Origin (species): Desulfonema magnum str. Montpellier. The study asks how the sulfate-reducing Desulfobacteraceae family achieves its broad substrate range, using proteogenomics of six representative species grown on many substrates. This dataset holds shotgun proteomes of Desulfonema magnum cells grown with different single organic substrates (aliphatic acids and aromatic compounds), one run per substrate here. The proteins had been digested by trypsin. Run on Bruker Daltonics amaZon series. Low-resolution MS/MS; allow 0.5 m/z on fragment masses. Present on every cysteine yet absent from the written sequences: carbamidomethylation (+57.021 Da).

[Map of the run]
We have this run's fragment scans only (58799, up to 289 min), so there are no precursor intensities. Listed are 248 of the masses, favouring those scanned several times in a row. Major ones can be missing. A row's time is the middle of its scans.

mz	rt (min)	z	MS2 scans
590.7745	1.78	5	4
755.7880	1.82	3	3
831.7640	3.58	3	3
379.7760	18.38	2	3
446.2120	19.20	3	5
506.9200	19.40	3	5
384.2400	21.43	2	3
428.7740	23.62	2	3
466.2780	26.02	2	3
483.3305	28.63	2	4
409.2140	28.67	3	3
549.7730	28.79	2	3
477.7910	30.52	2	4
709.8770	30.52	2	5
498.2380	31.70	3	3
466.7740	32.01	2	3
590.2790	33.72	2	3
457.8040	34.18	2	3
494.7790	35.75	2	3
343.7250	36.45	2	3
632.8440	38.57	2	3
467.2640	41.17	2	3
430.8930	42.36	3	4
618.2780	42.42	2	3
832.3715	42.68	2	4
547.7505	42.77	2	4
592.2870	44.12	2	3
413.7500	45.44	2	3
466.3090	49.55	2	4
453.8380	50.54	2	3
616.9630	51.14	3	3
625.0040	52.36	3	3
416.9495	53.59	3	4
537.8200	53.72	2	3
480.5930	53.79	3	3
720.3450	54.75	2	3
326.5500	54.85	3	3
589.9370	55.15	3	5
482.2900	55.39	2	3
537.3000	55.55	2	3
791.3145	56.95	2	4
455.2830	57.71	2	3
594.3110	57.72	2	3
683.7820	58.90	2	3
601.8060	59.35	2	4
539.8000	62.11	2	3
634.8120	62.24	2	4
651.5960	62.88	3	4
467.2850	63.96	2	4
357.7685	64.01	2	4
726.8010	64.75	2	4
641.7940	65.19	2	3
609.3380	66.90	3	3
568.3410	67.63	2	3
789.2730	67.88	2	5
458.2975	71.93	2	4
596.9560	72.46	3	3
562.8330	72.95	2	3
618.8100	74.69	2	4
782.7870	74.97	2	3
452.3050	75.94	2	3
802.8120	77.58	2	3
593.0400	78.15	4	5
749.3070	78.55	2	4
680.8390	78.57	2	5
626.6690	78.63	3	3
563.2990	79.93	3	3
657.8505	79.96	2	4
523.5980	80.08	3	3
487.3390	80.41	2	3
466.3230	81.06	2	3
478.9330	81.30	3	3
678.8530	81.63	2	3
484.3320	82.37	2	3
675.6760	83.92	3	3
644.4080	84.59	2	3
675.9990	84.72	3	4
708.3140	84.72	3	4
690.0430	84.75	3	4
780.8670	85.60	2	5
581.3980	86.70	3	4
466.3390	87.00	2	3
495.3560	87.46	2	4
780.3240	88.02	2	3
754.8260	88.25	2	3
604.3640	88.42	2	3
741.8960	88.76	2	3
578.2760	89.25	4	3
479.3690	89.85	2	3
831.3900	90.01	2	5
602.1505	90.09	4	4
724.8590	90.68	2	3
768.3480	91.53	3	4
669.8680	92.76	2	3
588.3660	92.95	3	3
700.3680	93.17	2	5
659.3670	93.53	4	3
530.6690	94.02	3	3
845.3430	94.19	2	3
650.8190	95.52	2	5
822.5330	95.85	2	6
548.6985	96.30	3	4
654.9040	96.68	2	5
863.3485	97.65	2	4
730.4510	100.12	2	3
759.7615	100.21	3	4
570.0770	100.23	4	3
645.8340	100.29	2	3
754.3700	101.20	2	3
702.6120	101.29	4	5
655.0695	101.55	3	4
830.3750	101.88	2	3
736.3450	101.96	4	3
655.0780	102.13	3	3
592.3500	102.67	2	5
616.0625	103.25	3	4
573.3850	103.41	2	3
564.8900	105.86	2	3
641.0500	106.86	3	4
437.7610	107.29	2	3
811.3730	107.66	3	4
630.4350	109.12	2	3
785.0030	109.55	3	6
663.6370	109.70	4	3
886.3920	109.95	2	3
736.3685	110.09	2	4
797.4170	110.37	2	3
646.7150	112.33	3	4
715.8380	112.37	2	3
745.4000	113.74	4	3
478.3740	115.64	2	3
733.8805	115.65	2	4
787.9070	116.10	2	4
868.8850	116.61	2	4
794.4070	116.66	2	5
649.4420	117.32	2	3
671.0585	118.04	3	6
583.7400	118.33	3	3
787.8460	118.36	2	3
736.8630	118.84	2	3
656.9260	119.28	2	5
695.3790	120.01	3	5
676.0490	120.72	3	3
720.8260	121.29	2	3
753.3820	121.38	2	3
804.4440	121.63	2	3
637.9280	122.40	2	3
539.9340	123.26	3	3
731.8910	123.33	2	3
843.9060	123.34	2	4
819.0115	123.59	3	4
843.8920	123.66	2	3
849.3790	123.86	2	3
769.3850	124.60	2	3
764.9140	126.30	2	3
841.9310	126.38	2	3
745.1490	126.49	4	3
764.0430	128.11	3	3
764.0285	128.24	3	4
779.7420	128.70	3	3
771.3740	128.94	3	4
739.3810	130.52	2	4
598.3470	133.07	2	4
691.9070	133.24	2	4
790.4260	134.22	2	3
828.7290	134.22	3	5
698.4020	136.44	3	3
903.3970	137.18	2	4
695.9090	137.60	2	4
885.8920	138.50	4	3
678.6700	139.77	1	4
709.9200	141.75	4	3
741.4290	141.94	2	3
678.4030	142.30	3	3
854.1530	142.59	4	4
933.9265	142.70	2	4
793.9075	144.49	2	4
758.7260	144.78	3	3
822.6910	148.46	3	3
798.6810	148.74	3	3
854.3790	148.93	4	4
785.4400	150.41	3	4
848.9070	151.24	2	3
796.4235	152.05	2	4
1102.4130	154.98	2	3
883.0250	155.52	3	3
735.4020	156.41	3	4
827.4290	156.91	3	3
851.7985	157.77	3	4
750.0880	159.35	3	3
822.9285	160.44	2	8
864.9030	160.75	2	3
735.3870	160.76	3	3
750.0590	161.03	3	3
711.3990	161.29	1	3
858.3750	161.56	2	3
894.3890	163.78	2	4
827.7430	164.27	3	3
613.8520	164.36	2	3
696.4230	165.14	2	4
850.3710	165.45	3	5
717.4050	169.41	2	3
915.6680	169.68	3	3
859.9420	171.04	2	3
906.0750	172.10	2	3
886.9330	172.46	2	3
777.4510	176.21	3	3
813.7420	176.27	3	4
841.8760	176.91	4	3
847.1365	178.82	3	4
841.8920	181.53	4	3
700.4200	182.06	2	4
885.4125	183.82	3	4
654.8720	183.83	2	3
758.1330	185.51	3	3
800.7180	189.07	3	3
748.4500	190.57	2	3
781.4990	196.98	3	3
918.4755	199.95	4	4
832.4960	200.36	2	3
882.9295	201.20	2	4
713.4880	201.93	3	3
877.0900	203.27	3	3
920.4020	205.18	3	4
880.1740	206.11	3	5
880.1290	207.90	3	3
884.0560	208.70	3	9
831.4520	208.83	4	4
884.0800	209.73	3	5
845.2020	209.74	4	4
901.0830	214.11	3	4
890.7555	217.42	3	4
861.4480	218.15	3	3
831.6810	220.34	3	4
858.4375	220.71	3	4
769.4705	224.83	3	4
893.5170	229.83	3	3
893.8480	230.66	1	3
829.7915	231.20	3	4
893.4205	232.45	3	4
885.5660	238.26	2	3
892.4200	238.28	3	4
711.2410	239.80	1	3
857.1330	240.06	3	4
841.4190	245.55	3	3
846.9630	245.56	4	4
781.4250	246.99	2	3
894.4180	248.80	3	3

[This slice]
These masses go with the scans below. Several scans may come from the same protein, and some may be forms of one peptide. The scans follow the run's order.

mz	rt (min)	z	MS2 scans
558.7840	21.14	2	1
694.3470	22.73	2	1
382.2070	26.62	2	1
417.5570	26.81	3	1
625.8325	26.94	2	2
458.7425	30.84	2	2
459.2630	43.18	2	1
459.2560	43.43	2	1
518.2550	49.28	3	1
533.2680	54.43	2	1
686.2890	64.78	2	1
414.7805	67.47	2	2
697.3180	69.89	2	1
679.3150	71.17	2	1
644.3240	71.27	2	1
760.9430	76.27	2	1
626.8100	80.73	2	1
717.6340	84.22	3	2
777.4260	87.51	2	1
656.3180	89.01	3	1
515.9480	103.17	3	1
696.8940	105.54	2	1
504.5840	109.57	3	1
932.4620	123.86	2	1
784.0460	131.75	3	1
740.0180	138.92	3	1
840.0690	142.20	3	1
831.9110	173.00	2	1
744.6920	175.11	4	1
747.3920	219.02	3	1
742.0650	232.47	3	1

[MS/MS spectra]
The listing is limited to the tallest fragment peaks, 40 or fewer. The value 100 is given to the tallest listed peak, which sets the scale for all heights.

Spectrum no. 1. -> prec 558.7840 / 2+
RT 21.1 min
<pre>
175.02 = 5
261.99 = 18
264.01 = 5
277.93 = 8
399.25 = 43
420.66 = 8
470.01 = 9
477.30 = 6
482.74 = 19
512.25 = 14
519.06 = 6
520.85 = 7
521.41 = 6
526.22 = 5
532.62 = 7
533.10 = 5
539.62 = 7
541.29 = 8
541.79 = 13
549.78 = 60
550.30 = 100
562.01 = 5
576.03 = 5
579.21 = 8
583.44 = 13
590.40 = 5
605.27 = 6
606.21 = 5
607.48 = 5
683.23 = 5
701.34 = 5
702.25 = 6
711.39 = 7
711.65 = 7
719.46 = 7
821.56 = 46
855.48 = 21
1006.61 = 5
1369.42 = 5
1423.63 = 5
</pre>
Proposed peptides:
1. YNQQAIHSR	99%
Fragment ions: 175.02 y1 | 261.99 y2 | 277.93 b2 | 399.25 y3 | 477.30 y8^2+ | 512.25 y4 | 549.78 precursor-H2O^2+ | 583.44 y5 | 605.27 b5 | 701.34 b6-NH3 | 711.39 y6 | 855.48 b7

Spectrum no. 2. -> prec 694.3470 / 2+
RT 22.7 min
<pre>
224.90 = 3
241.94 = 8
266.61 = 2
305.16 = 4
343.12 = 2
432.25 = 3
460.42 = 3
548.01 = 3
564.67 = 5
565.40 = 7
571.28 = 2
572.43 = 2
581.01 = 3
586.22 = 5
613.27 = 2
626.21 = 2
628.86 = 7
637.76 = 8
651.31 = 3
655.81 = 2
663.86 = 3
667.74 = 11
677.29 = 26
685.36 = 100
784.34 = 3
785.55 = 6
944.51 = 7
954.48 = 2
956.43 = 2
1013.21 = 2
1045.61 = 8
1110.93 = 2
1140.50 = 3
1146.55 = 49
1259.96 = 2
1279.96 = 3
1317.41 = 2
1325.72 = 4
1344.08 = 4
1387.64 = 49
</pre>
Proposed peptides:
1. LQTTCVNHEGTK	99%
Fragment ions: 305.16 y3 | 571.28 y5 | 586.22 b5-H2O | 628.86 y11-H2O^2+ | 637.76 y11^2+ | 784.34 y7 | 944.51 y8 | 954.48 b8 | 1045.61 y9 | 1140.50 b10 | 1146.55 y10

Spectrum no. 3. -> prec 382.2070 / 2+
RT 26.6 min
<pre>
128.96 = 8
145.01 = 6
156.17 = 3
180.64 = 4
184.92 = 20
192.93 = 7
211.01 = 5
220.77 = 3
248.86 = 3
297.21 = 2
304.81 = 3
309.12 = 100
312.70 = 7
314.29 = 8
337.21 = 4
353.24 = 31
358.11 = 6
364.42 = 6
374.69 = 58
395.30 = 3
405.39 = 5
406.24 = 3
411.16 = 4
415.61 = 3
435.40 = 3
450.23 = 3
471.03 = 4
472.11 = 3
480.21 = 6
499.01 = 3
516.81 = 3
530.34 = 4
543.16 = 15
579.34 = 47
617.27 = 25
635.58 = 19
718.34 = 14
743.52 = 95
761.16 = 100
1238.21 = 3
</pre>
Proposed peptides: unassigned

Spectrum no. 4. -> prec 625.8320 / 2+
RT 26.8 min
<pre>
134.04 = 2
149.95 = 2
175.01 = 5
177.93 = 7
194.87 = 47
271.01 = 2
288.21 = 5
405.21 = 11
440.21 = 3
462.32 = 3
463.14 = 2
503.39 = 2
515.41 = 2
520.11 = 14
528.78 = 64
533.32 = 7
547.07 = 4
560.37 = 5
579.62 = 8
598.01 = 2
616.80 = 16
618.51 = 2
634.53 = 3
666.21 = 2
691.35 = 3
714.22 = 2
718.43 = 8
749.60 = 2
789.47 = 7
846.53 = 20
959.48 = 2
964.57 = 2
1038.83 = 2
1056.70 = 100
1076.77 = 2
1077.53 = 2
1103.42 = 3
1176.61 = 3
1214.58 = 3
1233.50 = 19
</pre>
Proposed peptides:
1. GHPIGATGGSQLR	99%
Fragment ions: 175.01 y1 | 288.21 y2 | 405.21 b4 | 462.32 b5 | 503.39 y4 | 515.41 b6-H2O | 520.11 y11-H2O^2+ | 528.78 y11^2+ | 533.32 b6 | 560.37 y5 | 616.80 precursor-H2O^2+ | 634.53 b7 | 691.35 b8 | 718.43 y7 | 789.47 y8 | 846.53 y9 | 959.48 y10 | 1056.70 y11 | 1076.77 b12 | 1176.61 y12-NH3

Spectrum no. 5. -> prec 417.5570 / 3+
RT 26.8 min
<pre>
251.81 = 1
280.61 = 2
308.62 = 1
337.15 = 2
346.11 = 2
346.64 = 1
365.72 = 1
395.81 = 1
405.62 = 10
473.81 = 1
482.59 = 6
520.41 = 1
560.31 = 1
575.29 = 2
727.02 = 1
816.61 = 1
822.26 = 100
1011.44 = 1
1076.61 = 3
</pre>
Proposed peptides:
1. GHPIGATGGSQLR	90%
Fragment ions: 405.62 b4 | 482.59 b11^2+ | 1076.61 b12

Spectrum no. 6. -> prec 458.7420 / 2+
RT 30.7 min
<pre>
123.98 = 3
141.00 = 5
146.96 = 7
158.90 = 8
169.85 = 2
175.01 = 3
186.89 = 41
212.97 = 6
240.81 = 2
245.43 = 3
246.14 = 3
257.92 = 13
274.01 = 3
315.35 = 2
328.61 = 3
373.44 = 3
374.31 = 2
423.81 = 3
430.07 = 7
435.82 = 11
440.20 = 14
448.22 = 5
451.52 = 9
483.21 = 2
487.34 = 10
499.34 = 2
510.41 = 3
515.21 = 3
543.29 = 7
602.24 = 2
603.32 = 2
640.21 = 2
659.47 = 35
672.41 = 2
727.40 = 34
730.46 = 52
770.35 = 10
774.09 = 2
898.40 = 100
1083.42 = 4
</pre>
Proposed peptides:
1. GEAGDIQVK	99%
Fragment ions: 146.96 y1 | 158.90 a2 | 186.89 b2 | 246.14 y2 | 257.92 b3 | 315.35 b4 | 430.07 b5 | 487.34 y4 | 515.21 a6 | 543.29 b6 | 602.24 y5 | 659.47 y6 | 730.46 y7 | 770.35 b8

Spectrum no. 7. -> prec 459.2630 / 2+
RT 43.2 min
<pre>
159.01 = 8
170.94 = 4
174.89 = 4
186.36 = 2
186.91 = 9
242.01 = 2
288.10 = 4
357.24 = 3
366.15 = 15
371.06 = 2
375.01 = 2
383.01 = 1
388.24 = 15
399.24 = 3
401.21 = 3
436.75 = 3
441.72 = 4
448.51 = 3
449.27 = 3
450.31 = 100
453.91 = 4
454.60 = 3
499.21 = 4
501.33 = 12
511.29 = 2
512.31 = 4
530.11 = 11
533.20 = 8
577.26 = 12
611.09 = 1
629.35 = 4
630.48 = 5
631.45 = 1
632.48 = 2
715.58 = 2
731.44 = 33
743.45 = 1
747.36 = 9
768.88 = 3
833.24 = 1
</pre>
Proposed peptides:
1. SVTEIVNR	95%
Fragment ions: 159.01 a2 | 186.91 b2 | 288.10 b3 | 366.15 y6^2+ | 388.24 y3 | 399.24 b4-H2O | 450.31 precursor-H2O^2+ | 501.33 y4 | 512.31 b5-H2O | 530.11 b5 | 629.35 b6 | 630.48 y5 | 631.45 y5 M+1 | 731.44 y6 | 743.45 b7

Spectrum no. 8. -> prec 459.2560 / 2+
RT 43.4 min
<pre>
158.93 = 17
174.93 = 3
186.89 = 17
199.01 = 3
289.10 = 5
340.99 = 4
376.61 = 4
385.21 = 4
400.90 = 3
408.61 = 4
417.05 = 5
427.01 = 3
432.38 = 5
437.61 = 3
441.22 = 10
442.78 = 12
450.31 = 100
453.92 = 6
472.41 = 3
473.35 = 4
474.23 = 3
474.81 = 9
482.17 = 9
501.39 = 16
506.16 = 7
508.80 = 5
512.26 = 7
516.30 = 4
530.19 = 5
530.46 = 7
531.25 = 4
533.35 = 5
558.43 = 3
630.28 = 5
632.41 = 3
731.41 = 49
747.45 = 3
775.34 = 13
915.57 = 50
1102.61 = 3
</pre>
The same precursor as scan 7 and at about the same time. Shared peaks include scan 7's b2, b5, y4, y5 and y6.
Proposed peptides:
1. SVTEIVNR	90%
Fragment ions: 158.93 a2 | 174.93 y1 | 186.89 b2 | 289.10 y2 | 417.05 b4 | 450.31 precursor-H2O^2+ | 501.39 y4 | 512.26 b5-H2O | 530.19 b5 | 630.28 y5 | 731.41 y6

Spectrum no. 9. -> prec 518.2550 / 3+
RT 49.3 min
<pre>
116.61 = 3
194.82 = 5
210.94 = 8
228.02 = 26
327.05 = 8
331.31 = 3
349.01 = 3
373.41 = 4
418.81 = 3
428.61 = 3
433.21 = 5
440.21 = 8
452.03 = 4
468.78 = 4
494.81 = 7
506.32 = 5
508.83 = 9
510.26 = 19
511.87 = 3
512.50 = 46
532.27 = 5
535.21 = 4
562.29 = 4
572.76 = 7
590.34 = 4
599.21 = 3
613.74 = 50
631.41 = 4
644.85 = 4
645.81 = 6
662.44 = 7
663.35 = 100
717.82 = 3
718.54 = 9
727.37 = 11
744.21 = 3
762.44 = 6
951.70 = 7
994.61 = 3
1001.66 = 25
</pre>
Proposed peptides:
1. VQVYALSTCSHCK	90%
Fragment ions: 228.02 b2 | 327.05 b3 | 440.21 y7^2+ | 511.87 b9^2+ | 512.50 precursor-H2O^3+ | 532.27 y9^2+ | 613.74 y10^2+ | 663.35 y11^2+ | 718.54 y12-H2O^2+ | 727.37 y12^2+

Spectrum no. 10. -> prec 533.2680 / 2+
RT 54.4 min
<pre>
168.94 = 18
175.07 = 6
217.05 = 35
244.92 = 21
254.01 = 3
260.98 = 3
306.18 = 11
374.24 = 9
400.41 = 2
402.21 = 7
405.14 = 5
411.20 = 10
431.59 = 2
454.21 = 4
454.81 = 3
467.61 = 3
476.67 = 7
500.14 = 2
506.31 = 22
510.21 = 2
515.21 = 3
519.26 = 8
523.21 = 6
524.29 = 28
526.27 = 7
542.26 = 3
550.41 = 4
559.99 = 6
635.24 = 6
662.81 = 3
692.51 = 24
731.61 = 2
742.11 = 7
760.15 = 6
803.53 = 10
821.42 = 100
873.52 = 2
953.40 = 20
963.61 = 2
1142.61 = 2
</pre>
Proposed peptides:
1. IMEGETVMR	99%
Fragment ions: 175.07 y1 | 217.05 a2 | 244.92 b2 | 306.18 y2 | 374.24 b3 | 405.14 y3 | 411.20 y7^2+ | 476.67 y8^2+ | 506.31 y4 | 524.29 precursor-H2O^2+ | 542.26 b5-H2O | 635.24 y5 | 692.51 y6 | 760.15 b7 | 821.42 y7 | 873.52 b8-H2O

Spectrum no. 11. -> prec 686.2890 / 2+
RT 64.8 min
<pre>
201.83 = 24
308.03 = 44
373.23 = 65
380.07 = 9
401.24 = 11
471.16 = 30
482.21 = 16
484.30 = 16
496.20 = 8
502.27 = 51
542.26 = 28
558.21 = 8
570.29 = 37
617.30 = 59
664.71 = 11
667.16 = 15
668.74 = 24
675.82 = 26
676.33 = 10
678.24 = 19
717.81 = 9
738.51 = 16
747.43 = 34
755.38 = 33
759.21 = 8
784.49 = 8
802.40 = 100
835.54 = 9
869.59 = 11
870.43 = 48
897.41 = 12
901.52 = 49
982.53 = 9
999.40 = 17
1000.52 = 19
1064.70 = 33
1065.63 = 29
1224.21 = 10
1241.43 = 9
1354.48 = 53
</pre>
Proposed peptides:
1. FCYVNADEPTR	99%
Fragment ions: 308.03 b2 | 373.23 y3 | 471.16 b3 | 484.30 y4-H2O | 502.27 y4 | 542.26 a4 | 570.29 b4 | 617.30 y5 | 755.38 b6 | 784.49 y7-H2O | 802.40 y7 | 870.43 b7 | 901.52 y8 | 999.40 b8 | 1064.70 y9

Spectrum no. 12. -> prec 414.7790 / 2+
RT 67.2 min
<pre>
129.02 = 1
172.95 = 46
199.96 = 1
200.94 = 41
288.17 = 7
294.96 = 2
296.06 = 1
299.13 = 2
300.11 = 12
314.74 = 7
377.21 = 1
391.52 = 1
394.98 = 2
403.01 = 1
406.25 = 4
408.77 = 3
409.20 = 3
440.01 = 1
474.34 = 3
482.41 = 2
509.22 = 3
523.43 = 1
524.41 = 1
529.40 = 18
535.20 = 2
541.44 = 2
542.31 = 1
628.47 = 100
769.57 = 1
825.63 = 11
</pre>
Proposed peptides:
1. TVVLQLR	65%
Fragment ions: 172.95 a2 | 200.94 b2 | 288.17 y2 | 300.11 b3 | 314.74 y5^2+ | 529.40 y4 | 628.47 y5

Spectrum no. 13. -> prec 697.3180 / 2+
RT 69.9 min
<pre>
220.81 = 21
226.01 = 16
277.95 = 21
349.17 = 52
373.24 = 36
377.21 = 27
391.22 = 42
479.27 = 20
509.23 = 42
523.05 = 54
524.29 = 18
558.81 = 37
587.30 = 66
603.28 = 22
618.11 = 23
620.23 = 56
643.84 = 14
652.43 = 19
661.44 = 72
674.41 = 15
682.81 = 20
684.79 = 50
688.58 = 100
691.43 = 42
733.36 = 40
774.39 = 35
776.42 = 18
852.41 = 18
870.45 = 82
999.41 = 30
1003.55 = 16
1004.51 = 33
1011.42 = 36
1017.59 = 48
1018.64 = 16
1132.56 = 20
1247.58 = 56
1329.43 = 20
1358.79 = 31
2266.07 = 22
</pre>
Proposed peptides:
1. GYGVFHLNDEDK	99%
Fragment ions: 277.95 b3 | 349.17 a4 | 373.24 y3-H2O | 377.21 b4 | 391.22 y3 | 509.23 y8^2+ | 524.29 b5 | 558.81 y9^2+ | 587.30 y10^2+ | 603.28 y5-NH3 | 620.23 y5 | 661.44 b6 | 688.58 precursor-H2O^2+ | 733.36 y6 | 774.39 b7 | 852.41 y7-H2O | 870.45 y7 | 999.41 y8-H2O | 1003.55 b9 | 1017.59 y8 | 1018.64 y8 M+1 | 1132.56 b10 | 1247.58 b11

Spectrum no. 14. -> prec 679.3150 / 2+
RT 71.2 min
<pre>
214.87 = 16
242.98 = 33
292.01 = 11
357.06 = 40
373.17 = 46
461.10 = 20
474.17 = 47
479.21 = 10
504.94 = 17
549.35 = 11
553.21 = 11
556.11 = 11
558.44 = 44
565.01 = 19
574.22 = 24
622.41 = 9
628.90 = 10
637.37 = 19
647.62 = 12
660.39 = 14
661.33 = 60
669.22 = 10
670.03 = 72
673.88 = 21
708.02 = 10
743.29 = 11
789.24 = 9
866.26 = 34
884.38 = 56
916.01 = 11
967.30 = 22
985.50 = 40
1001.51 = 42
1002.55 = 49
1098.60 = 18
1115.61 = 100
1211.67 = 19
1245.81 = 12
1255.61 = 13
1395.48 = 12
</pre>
Proposed peptides:
1. IENPDEWTPEK	99%
Fragment ions: 242.98 b2 | 357.06 b3 | 373.17 y3 | 474.17 y4 | 549.35 y9-H2O^2+ | 558.44 y9^2+ | 660.39 y5 | 670.03 precursor-H2O^2+ | 789.24 y6 | 866.26 b7-H2O | 884.38 b7 | 967.30 b8-H2O | 985.50 b8 | 1001.51 y8 | 1098.60 y9-NH3 | 1115.61 y9 | 1211.67 b10

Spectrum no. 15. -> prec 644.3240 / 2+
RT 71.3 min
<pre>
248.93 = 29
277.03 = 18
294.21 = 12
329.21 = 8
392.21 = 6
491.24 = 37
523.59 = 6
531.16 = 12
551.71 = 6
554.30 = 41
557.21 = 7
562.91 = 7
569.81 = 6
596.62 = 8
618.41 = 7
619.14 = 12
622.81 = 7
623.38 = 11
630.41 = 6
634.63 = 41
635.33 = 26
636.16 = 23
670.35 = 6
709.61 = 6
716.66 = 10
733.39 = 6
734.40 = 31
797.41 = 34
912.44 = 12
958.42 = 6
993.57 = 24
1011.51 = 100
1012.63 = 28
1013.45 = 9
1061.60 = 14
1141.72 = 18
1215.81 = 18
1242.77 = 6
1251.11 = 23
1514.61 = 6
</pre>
Proposed peptides:
1. YIVDKDFMEK	99%
Fragment ions: 277.03 b2 | 491.24 b4 | 554.30 y4 | 562.91 y9^2+ | 635.33 precursor-H2O^2+ | 734.40 b6 | 797.41 y6 | 912.44 y7 | 993.57 y8-H2O | 1011.51 y8 | 1012.63 y8 M+1 | 1141.72 b9

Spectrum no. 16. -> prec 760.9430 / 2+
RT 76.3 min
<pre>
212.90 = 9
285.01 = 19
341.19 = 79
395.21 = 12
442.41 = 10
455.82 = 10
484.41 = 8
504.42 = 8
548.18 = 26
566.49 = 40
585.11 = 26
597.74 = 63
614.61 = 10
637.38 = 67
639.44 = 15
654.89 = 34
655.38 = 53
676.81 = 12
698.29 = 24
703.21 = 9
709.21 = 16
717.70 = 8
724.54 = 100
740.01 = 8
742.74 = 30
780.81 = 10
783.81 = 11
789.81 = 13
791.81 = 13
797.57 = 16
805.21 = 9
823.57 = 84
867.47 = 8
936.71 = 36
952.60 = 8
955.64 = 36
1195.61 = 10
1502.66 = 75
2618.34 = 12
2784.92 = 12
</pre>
Proposed peptides:
1. VLDGEAIVSAPKPPK	99%
Fragment ions: 212.90 b2 | 341.19 y3 | 504.42 y10^2+ | 566.49 y5 | 585.11 b6 | 597.74 y12^2+ | 637.38 y6 | 639.44 b13^2+ | 654.89 y13^2+ | 698.29 b7 | 724.54 y7 | 797.57 b8 | 823.57 y8 | 936.71 y9 | 955.64 b10

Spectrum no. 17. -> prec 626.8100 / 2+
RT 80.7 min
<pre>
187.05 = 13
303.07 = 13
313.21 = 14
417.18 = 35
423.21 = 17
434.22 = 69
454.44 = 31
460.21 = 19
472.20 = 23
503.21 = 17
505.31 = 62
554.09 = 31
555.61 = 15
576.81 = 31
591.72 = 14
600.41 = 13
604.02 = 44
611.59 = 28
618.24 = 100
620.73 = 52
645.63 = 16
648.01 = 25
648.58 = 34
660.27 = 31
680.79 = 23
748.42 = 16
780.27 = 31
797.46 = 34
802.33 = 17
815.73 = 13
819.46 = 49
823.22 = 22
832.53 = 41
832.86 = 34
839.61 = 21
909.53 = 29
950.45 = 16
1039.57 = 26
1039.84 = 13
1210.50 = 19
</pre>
Proposed peptides:
1. NVEEYIAMQR	95%
Fragment ions: 303.07 y2 | 417.18 y3-NH3 | 434.22 y3 | 472.20 b4 | 505.31 y4 | 748.42 b6 | 802.33 b7-NH3 | 819.46 b7 | 950.45 b8 | 1039.57 y8

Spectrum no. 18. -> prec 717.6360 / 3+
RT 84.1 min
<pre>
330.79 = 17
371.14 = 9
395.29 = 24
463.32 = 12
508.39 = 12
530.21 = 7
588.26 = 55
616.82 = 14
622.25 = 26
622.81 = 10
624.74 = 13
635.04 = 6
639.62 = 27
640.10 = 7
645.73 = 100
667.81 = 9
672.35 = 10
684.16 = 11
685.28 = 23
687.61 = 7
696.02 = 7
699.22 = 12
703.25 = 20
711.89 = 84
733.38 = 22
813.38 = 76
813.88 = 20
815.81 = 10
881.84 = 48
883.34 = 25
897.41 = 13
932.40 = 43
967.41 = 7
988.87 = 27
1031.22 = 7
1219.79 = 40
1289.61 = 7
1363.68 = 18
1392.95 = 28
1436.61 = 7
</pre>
Proposed peptides:
1. TDATHCMDMIADEAERER	99%
Fragment ions: 330.79 y5^2+ | 371.14 b4-H2O | 395.29 y6^2+ | 588.26 y14^3+ | 616.82 b16^3+ | 622.25 y15^3+ | 624.74 b11^2+ | 645.73 y16^3+ | 667.81 y11^2+ | 684.16 y17^3+ | 711.89 precursor-H2O^3+ | 733.38 y12^2+ | 813.38 y13^2+ | 881.84 y14^2+ | 932.40 b8 or y15^2+ | 988.87 b17^2+ | 1219.79 y10

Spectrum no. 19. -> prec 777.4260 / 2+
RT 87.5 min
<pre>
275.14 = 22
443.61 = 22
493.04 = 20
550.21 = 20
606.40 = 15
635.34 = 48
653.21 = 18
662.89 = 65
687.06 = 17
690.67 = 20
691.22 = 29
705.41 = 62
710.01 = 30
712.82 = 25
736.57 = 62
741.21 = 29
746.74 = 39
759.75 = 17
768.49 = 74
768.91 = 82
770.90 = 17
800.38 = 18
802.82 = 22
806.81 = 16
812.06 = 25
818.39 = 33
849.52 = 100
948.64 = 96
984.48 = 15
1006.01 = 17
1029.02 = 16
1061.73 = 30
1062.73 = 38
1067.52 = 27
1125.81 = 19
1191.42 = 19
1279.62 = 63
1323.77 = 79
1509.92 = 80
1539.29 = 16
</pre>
Proposed peptides:
1. TEFDIVLTTSGDKK	99%
Fragment ions: 275.14 y2 | 493.04 b4 | 606.40 b5 | 635.34 y6 | 705.41 b6 | 736.57 y7 | 768.49 precursor-H2O^2+ | 800.38 b7-H2O | 818.39 b7 | 849.52 y8 | 948.64 y9 | 1061.73 y10 | 1279.62 b12 | 1323.77 y12

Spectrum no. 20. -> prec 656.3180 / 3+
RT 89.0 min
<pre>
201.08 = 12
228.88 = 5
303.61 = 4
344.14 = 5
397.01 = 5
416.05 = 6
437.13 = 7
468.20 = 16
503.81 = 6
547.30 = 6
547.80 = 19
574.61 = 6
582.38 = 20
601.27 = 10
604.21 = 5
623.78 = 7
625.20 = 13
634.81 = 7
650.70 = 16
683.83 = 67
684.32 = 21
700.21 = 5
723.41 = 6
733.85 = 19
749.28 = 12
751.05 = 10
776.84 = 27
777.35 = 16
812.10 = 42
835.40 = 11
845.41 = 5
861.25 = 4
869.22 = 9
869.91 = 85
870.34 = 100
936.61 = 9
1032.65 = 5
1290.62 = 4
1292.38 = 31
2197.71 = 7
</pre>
Proposed peptides:
1. DIDASVICSAPEYDKQR	99%
Fragment ions: 201.08 a2 | 228.88 b2 | 344.14 b3 | 397.01 b4-H2O | 468.20 y7^2+ | 503.81 y8^2+ | 547.30 y9^2+ | 601.27 b6 | 650.70 precursor-H2O^3+ | 683.83 y11^2+ | 733.85 y12^2+ | 776.84 y13^2+ | 812.10 y14^2+ | 870.34 y15^2+ | 1032.65 b10

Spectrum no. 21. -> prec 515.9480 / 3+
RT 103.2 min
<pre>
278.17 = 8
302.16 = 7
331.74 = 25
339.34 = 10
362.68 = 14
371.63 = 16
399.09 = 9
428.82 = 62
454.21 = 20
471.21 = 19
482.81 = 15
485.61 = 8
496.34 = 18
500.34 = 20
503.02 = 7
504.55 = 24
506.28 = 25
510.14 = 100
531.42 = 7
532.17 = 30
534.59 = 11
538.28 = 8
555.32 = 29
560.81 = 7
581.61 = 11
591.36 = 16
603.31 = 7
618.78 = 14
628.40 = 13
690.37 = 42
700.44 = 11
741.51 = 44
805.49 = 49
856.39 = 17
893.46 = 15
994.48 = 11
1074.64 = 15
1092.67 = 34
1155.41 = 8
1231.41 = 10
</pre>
Proposed peptides:
1. VLHLAGVDWTYGSK	99%
Fragment ions: 278.17 y5^2+ | 428.82 y7^2+ | 454.21 y4 | 496.34 b9^2+ | 510.14 precursor-H2O^3+ | 555.32 y5 | 591.36 b6 | 628.40 b11^2+ | 690.37 b7 | 700.44 b13^2+ | 741.51 y6 | 805.49 b8 | 856.39 y7 | 994.48 y9-H2O | 1074.64 b10-H2O | 1092.67 b10

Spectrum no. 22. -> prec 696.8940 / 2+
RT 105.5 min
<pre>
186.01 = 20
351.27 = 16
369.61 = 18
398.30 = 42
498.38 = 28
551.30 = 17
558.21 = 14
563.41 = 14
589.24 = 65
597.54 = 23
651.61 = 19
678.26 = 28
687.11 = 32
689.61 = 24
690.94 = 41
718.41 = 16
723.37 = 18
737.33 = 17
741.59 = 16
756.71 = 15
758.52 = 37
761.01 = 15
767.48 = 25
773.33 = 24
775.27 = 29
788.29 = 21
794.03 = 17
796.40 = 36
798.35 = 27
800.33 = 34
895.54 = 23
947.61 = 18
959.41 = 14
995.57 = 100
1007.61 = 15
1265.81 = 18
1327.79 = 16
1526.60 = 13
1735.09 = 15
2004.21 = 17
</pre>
Proposed peptides:
1. KLGVPGEDVFFGK	90%
Fragment ions: 351.27 y3 | 398.30 b4 | 498.38 y4 | 597.54 y5 | 796.40 b8 | 895.54 b9 | 995.57 y9

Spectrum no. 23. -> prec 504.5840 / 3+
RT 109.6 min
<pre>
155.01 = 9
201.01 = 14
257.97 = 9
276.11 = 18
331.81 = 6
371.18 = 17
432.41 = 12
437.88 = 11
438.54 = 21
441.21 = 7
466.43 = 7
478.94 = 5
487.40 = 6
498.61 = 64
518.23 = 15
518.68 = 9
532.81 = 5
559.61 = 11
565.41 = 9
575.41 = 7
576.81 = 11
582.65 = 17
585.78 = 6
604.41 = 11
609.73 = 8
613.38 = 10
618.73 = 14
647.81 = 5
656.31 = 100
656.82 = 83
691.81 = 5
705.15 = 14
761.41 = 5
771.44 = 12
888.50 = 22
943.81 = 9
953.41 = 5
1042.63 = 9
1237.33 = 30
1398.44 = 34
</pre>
Proposed peptides:
1. LSFEFFPPRDEK	99%
Fragment ions: 201.01 b2 | 276.11 y2 | 371.18 y6^2+ | 437.88 y10^3+ | 498.61 precursor-H2O^3+ | 518.23 y8^2+ | 582.65 y9^2+ | 609.73 b10-H2O^2+ | 618.73 b10^2+ | 656.31 y10^2+ | 771.44 b6 | 888.50 y7 | 1398.44 y11

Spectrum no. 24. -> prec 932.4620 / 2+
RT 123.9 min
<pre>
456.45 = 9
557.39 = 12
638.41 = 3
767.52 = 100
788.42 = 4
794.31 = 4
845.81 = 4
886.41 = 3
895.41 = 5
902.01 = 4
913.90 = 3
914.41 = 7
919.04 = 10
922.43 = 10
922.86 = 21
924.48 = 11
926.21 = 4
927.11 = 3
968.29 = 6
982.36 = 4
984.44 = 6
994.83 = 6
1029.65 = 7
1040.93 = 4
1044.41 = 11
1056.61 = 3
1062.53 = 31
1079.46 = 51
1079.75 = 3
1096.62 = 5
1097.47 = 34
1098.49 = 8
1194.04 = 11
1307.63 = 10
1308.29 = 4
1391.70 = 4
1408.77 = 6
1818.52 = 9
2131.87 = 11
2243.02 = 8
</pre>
Proposed peptides:
1. YNFDESNNIPITPLAR	90%
Fragment ions: 456.45 y4 | 557.39 y5 | 767.52 y7 | 984.44 b8 | 994.83 y9 | 1079.46 b9-H2O | 1097.47 b9 | 1098.49 b9 M+1 | 1307.63 b11 | 1391.70 b12-NH3 | 1408.77 b12

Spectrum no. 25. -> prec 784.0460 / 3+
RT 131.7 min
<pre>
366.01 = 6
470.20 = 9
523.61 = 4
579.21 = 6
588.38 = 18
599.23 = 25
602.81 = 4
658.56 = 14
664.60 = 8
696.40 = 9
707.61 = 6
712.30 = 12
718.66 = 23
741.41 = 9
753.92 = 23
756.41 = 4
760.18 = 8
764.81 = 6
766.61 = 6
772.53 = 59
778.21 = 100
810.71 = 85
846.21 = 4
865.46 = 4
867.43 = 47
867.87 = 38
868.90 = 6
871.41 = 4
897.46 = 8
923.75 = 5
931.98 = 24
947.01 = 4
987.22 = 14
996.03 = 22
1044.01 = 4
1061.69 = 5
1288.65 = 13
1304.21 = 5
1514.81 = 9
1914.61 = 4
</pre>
Proposed peptides:
1. ETEQELNAFIEEWKETPEK	99%
Fragment ions: 470.20 b4-H2O | 588.38 y9^2+ or b10^2+ | 599.23 b5-H2O | 658.56 y16-H2O^3+ | 664.60 y16^3+ | 707.61 y17^3+ | 712.30 b6-H2O | 718.66 y11^2+ | 741.41 y18^3+ | 753.92 y12^2+ | 778.21 precursor-H2O^3+ | 810.71 b13^2+ or y13^2+ | 865.46 b14-H2O^2+ | 867.43 y14^2+ | 897.46 b8-H2O | 931.98 y15^2+ | 987.22 y16-H2O^2+ | 996.03 y16^2+ | 1288.65 y10

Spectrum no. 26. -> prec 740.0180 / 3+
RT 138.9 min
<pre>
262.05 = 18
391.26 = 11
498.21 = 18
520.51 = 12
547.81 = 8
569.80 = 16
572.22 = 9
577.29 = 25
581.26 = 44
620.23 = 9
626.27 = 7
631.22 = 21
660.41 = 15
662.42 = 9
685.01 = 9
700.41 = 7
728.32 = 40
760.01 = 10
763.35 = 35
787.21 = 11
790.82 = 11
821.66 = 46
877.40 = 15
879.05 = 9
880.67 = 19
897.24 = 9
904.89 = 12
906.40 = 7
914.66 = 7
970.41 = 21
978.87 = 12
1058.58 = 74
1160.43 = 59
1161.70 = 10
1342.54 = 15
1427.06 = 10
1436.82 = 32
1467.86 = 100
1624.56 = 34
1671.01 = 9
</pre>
Proposed peptides:
1. KLNNWGEDTPWNWWESR	90%
Fragment ions: 262.05 y2 | 391.26 y3 | 572.22 y8-NH3^2+ or y8-H2O^2+ | 577.29 y4 | 581.26 y8^2+ | 631.22 y9^2+ | 662.42 b11-H2O^2+ | 728.32 b12^2+ | 763.35 y5 | 821.66 b13^2+ | 877.40 y6 | 906.40 b14-NH3^2+ | 914.66 b14^2+ | 970.41 b15-NH3^2+ or b15-H2O^2+ | 978.87 b15^2+ | 1058.58 b9 | 1160.43 y8

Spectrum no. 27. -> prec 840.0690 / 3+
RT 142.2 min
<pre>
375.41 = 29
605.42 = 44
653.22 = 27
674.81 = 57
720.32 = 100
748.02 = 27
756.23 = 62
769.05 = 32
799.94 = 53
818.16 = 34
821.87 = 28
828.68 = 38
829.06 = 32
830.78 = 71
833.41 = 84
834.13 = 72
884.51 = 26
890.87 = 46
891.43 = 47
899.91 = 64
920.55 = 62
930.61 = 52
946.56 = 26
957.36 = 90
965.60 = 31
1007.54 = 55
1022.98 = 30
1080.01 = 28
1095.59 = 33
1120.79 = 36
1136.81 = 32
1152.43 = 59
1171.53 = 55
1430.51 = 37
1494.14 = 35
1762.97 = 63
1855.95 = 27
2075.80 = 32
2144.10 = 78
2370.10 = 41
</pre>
Proposed peptides:
1. LTIN[+0.9840]GKEETDDMYSSIDMVLDK	90%
Fragment ions: 375.41 y3 | 605.42 y5 | 674.81 b12^2+ | 720.32 y6 | 756.23 b13^2+ | 769.05 y20^3+ | 799.94 b14^2+ | 833.41 y7 | 834.13 precursor-H2O^3+ | 899.91 b16^2+ | 920.55 y8 | 957.36 b17^2+ | 1007.54 y9 | 1022.98 b18^2+ | 1152.43 y20^2+ | 2075.80 y18 | 2144.10 b19

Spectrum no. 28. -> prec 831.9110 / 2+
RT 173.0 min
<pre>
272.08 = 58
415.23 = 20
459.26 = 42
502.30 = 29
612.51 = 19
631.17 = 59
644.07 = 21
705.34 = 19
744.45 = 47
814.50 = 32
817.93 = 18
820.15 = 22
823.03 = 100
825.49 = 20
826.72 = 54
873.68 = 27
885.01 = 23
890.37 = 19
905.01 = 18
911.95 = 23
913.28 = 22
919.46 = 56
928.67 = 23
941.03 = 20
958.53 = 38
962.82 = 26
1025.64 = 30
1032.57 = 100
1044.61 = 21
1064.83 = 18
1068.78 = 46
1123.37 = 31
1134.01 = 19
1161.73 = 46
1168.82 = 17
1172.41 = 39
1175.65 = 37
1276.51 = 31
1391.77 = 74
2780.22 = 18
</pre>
Proposed peptides:
1. DLFVMVDVIEDDPR	99%
Fragment ions: 272.08 y2 | 502.30 y4 | 631.17 y5 | 705.34 b6 | 744.45 y6 | 820.15 b7 | 823.03 precursor-H2O^2+ | 825.49 y7-H2O | 919.46 b8 | 958.53 y8 | 1032.57 b9 | 1161.73 b10 | 1276.51 b11 | 1391.77 b12

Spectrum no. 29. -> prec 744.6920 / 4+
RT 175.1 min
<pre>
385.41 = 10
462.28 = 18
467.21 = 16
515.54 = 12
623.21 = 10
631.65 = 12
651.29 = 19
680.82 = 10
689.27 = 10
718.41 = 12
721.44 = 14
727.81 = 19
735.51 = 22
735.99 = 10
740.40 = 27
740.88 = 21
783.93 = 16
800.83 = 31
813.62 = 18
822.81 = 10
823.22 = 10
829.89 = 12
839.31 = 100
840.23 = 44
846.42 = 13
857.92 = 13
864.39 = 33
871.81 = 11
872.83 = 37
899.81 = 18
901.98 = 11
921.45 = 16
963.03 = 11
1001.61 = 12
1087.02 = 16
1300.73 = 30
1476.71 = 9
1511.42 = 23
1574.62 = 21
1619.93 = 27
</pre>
Proposed peptides: unidentified

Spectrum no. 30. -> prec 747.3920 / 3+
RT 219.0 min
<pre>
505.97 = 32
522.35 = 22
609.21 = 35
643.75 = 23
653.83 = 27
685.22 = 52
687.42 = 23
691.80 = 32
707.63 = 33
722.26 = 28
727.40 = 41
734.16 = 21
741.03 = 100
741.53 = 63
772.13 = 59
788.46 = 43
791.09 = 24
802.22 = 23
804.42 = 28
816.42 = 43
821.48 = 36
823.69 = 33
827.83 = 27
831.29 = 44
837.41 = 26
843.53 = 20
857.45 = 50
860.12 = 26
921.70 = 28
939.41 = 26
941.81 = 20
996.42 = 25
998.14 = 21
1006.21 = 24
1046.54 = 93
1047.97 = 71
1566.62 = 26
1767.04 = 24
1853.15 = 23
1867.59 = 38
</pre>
Proposed peptides:
1. ADVIEFIANMSVLDLSEM[+15.9949]VK	85%
Fragment ions: 522.35 y4 | 609.21 y5 | 691.80 y12^2+ | 722.26 y6 | 741.53 precursor-H2O^3+ | 788.46 b7 | 816.42 b15^2+ | 837.41 y7 | 860.12 b16^2+ | 921.70 y16^2+ | 998.14 b18^2+ | 1047.97 b19^2+

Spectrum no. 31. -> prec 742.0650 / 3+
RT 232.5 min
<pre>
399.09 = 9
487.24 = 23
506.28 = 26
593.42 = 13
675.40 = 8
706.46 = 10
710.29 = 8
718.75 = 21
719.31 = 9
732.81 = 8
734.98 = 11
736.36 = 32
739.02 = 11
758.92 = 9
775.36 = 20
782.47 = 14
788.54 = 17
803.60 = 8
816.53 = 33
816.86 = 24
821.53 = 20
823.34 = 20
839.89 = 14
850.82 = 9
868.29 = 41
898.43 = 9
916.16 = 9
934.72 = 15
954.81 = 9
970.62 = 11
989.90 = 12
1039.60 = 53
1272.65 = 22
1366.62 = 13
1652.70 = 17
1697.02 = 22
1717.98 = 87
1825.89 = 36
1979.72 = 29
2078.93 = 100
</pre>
Compared with scan 30, this peptide measures about 15.98 Da lighter. The peaks in common include scan 30's b7 and b15^2+. Shifted by that mass, divided by the ion's charge: that scan's b18^2+ to 989.90, b19^2+ to 1039.60, y4 to 506.28, y5 to 593.42, y6 to 706.46.
Proposed peptides:
1. ADVIEFIANMSVLDLSEMVK	90%
Fragment ions: 399.09 b4 | 506.28 y4 | 593.42 y5 | 675.40 b6 | 706.46 y6 | 718.75 y13^2+ | 736.36 precursor-H2O^3+ | 775.36 y14^2+ | 788.54 b7 | 803.60 y7-H2O | 816.53 b15^2+ | 821.53 y7 | 934.72 y8 | 989.90 b18^2+ | 1039.60 b19^2+ | 1272.65 b12-H2O | 1697.02 y15 | 1825.89 y16

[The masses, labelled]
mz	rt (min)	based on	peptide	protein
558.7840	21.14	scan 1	YNQQAIHSR	Tetratricopeptide repeat-containing protein (A0A975BTA0)
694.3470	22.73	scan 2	LQTTCVNHEGTK	Dehydratase domain-containing protein, MaoC-like (A0A975BNJ6)
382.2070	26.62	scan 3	unknown	-
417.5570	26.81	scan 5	GHPIGATGGSQLR	propanoyl-CoA C-acyltransferase (A0A975BR19)
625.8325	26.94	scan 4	GHPIGATGGSQLR	propanoyl-CoA C-acyltransferase (A0A975BR19)
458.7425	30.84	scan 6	GEAGDIQVK	propanoyl-CoA C-acyltransferase (A0A975BR19)
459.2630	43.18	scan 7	SVTEIVNR	metF
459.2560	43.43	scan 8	SVTEIVNR	metF
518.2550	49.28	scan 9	VQVYALSTCSHCK	Glutaredoxin (A0A975GSC8)
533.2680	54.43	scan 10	IMEGETVMR	Cyclic nucleotide-binding domain-containing protein (A0A975GTT1)
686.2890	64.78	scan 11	FCYVNADEPTR	DUF1638 (A0A975BKP0)
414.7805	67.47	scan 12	TVVLQLR (uncertain)	propanoyl-CoA C-acyltransferase (A0A975BR19), if the peptide is right
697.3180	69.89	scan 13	GYGVFHLNDEDK	Formylmethanofuran dehydrogenase subunit E domain-containing protein (A0A975BQA2)
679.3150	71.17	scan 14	IENPDEWTPEK	Ketose-bisphosphate aldolase family protein (A0A975GQU4)
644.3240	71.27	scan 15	YIVDKDFMEK	Uncharacterized protein (A0A975GPP1)
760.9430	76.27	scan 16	VLDGEAIVSAPKPPK	Dehydratase domain-containing protein, MaoC-like (A0A975BNJ6)
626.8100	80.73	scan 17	NVEEYIAMQR	Tetratricopeptide repeat-containing protein (A0A975BTA0)
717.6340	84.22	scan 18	TDATHCMDMIADEAERER	DUF1638 (A0A975BKP0)
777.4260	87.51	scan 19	TEFDIVLTTSGDKK	rplL
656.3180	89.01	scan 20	DIDASVICSAPEYDKQR	propanoyl-CoA C-acyltransferase (A0A975BR19)
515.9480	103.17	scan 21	VLHLAGVDWTYGSK	4Fe-4S dicluster domain-containing protein (A0A975GNC4)
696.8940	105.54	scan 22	KLGVPGEDVFFGK	trxB
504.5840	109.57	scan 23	LSFEFFPPRDEK	metF
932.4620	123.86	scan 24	YNFDESNNIPITPLAR	Isochorismatase family protein (A0A975BQG8)
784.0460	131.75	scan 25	ETEQELNAFIEEWKETPEK	Uncharacterized protein (A0A975BIG6)
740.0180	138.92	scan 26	KLNNWGEDTPWNWWESR	Formylmethanofuran dehydrogenase subunit E domain-containing protein (A0A975BQA2)
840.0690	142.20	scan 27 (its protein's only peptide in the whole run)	LTIN[+0.9840]GKEETDDMYSSIDMVLDK	raiA (rests on one peptide)
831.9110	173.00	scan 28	DLFVMVDVIEDDPR	Uncharacterized protein (A0A975BIG6)
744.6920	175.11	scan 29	unknown	-
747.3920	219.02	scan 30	ADVIEFIANMSVLDLSEM[+15.9949]VK	rplL
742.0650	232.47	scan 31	ADVIEFIANMSVLDLSEMVK	rplL

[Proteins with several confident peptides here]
- Scans 1 and 17: 2 peptides of Tetratricopeptide repeat-containing protein (dnm_073400, A0A975BTA0). These scans cover residues 6-15 and 81-89 of its 206 residues.
- Scans 2 and 16: 2 peptides of Dehydratase domain-containing protein, MaoC-like (dnm_047770, A0A975BNJ6). These scans cover residues 116-142 of its 143 residues.
- Scans 4, 5, 6 and 20: 3 peptides of propanoyl-CoA C-acyltransferase (dnm_055560, A0A975BR19). These scans cover residues 43-59, 336-348 and 356-364 of its 388 residues. Scan 12 may belong here too.
- Scans 7, 8 and 23: 2 peptides of Methylenetetrahydrofolate reductase (metF, A0A975GSR5). These scans cover residues 15-26 and 278-285 of its 292 residues.
- Scans 11 and 18: 2 peptides of DUF1638 (dnm_035180, A0A975BKP0). These scans cover residues 75-85 and 101-118 of its 217 residues.
- Scans 13 and 26: 2 peptides of Formylmethanofuran dehydrogenase subunit E domain-containing protein (dnm_057640, A0A975BQA2). These scans cover residues 271-282 and 322-338 of its 398 residues.
- Scans 19, 30 and 31: 2 peptides of Large ribosomal subunit protein bL12 (rplL, A0A975GL12). These scans cover residues 7-26 and 60-73 of its 128 residues.
- Scans 25 and 28: 2 peptides of Uncharacterized protein (dnm_019450, A0A975BIG6). These scans cover residues 4-22 and 65-78 of its 138 residues.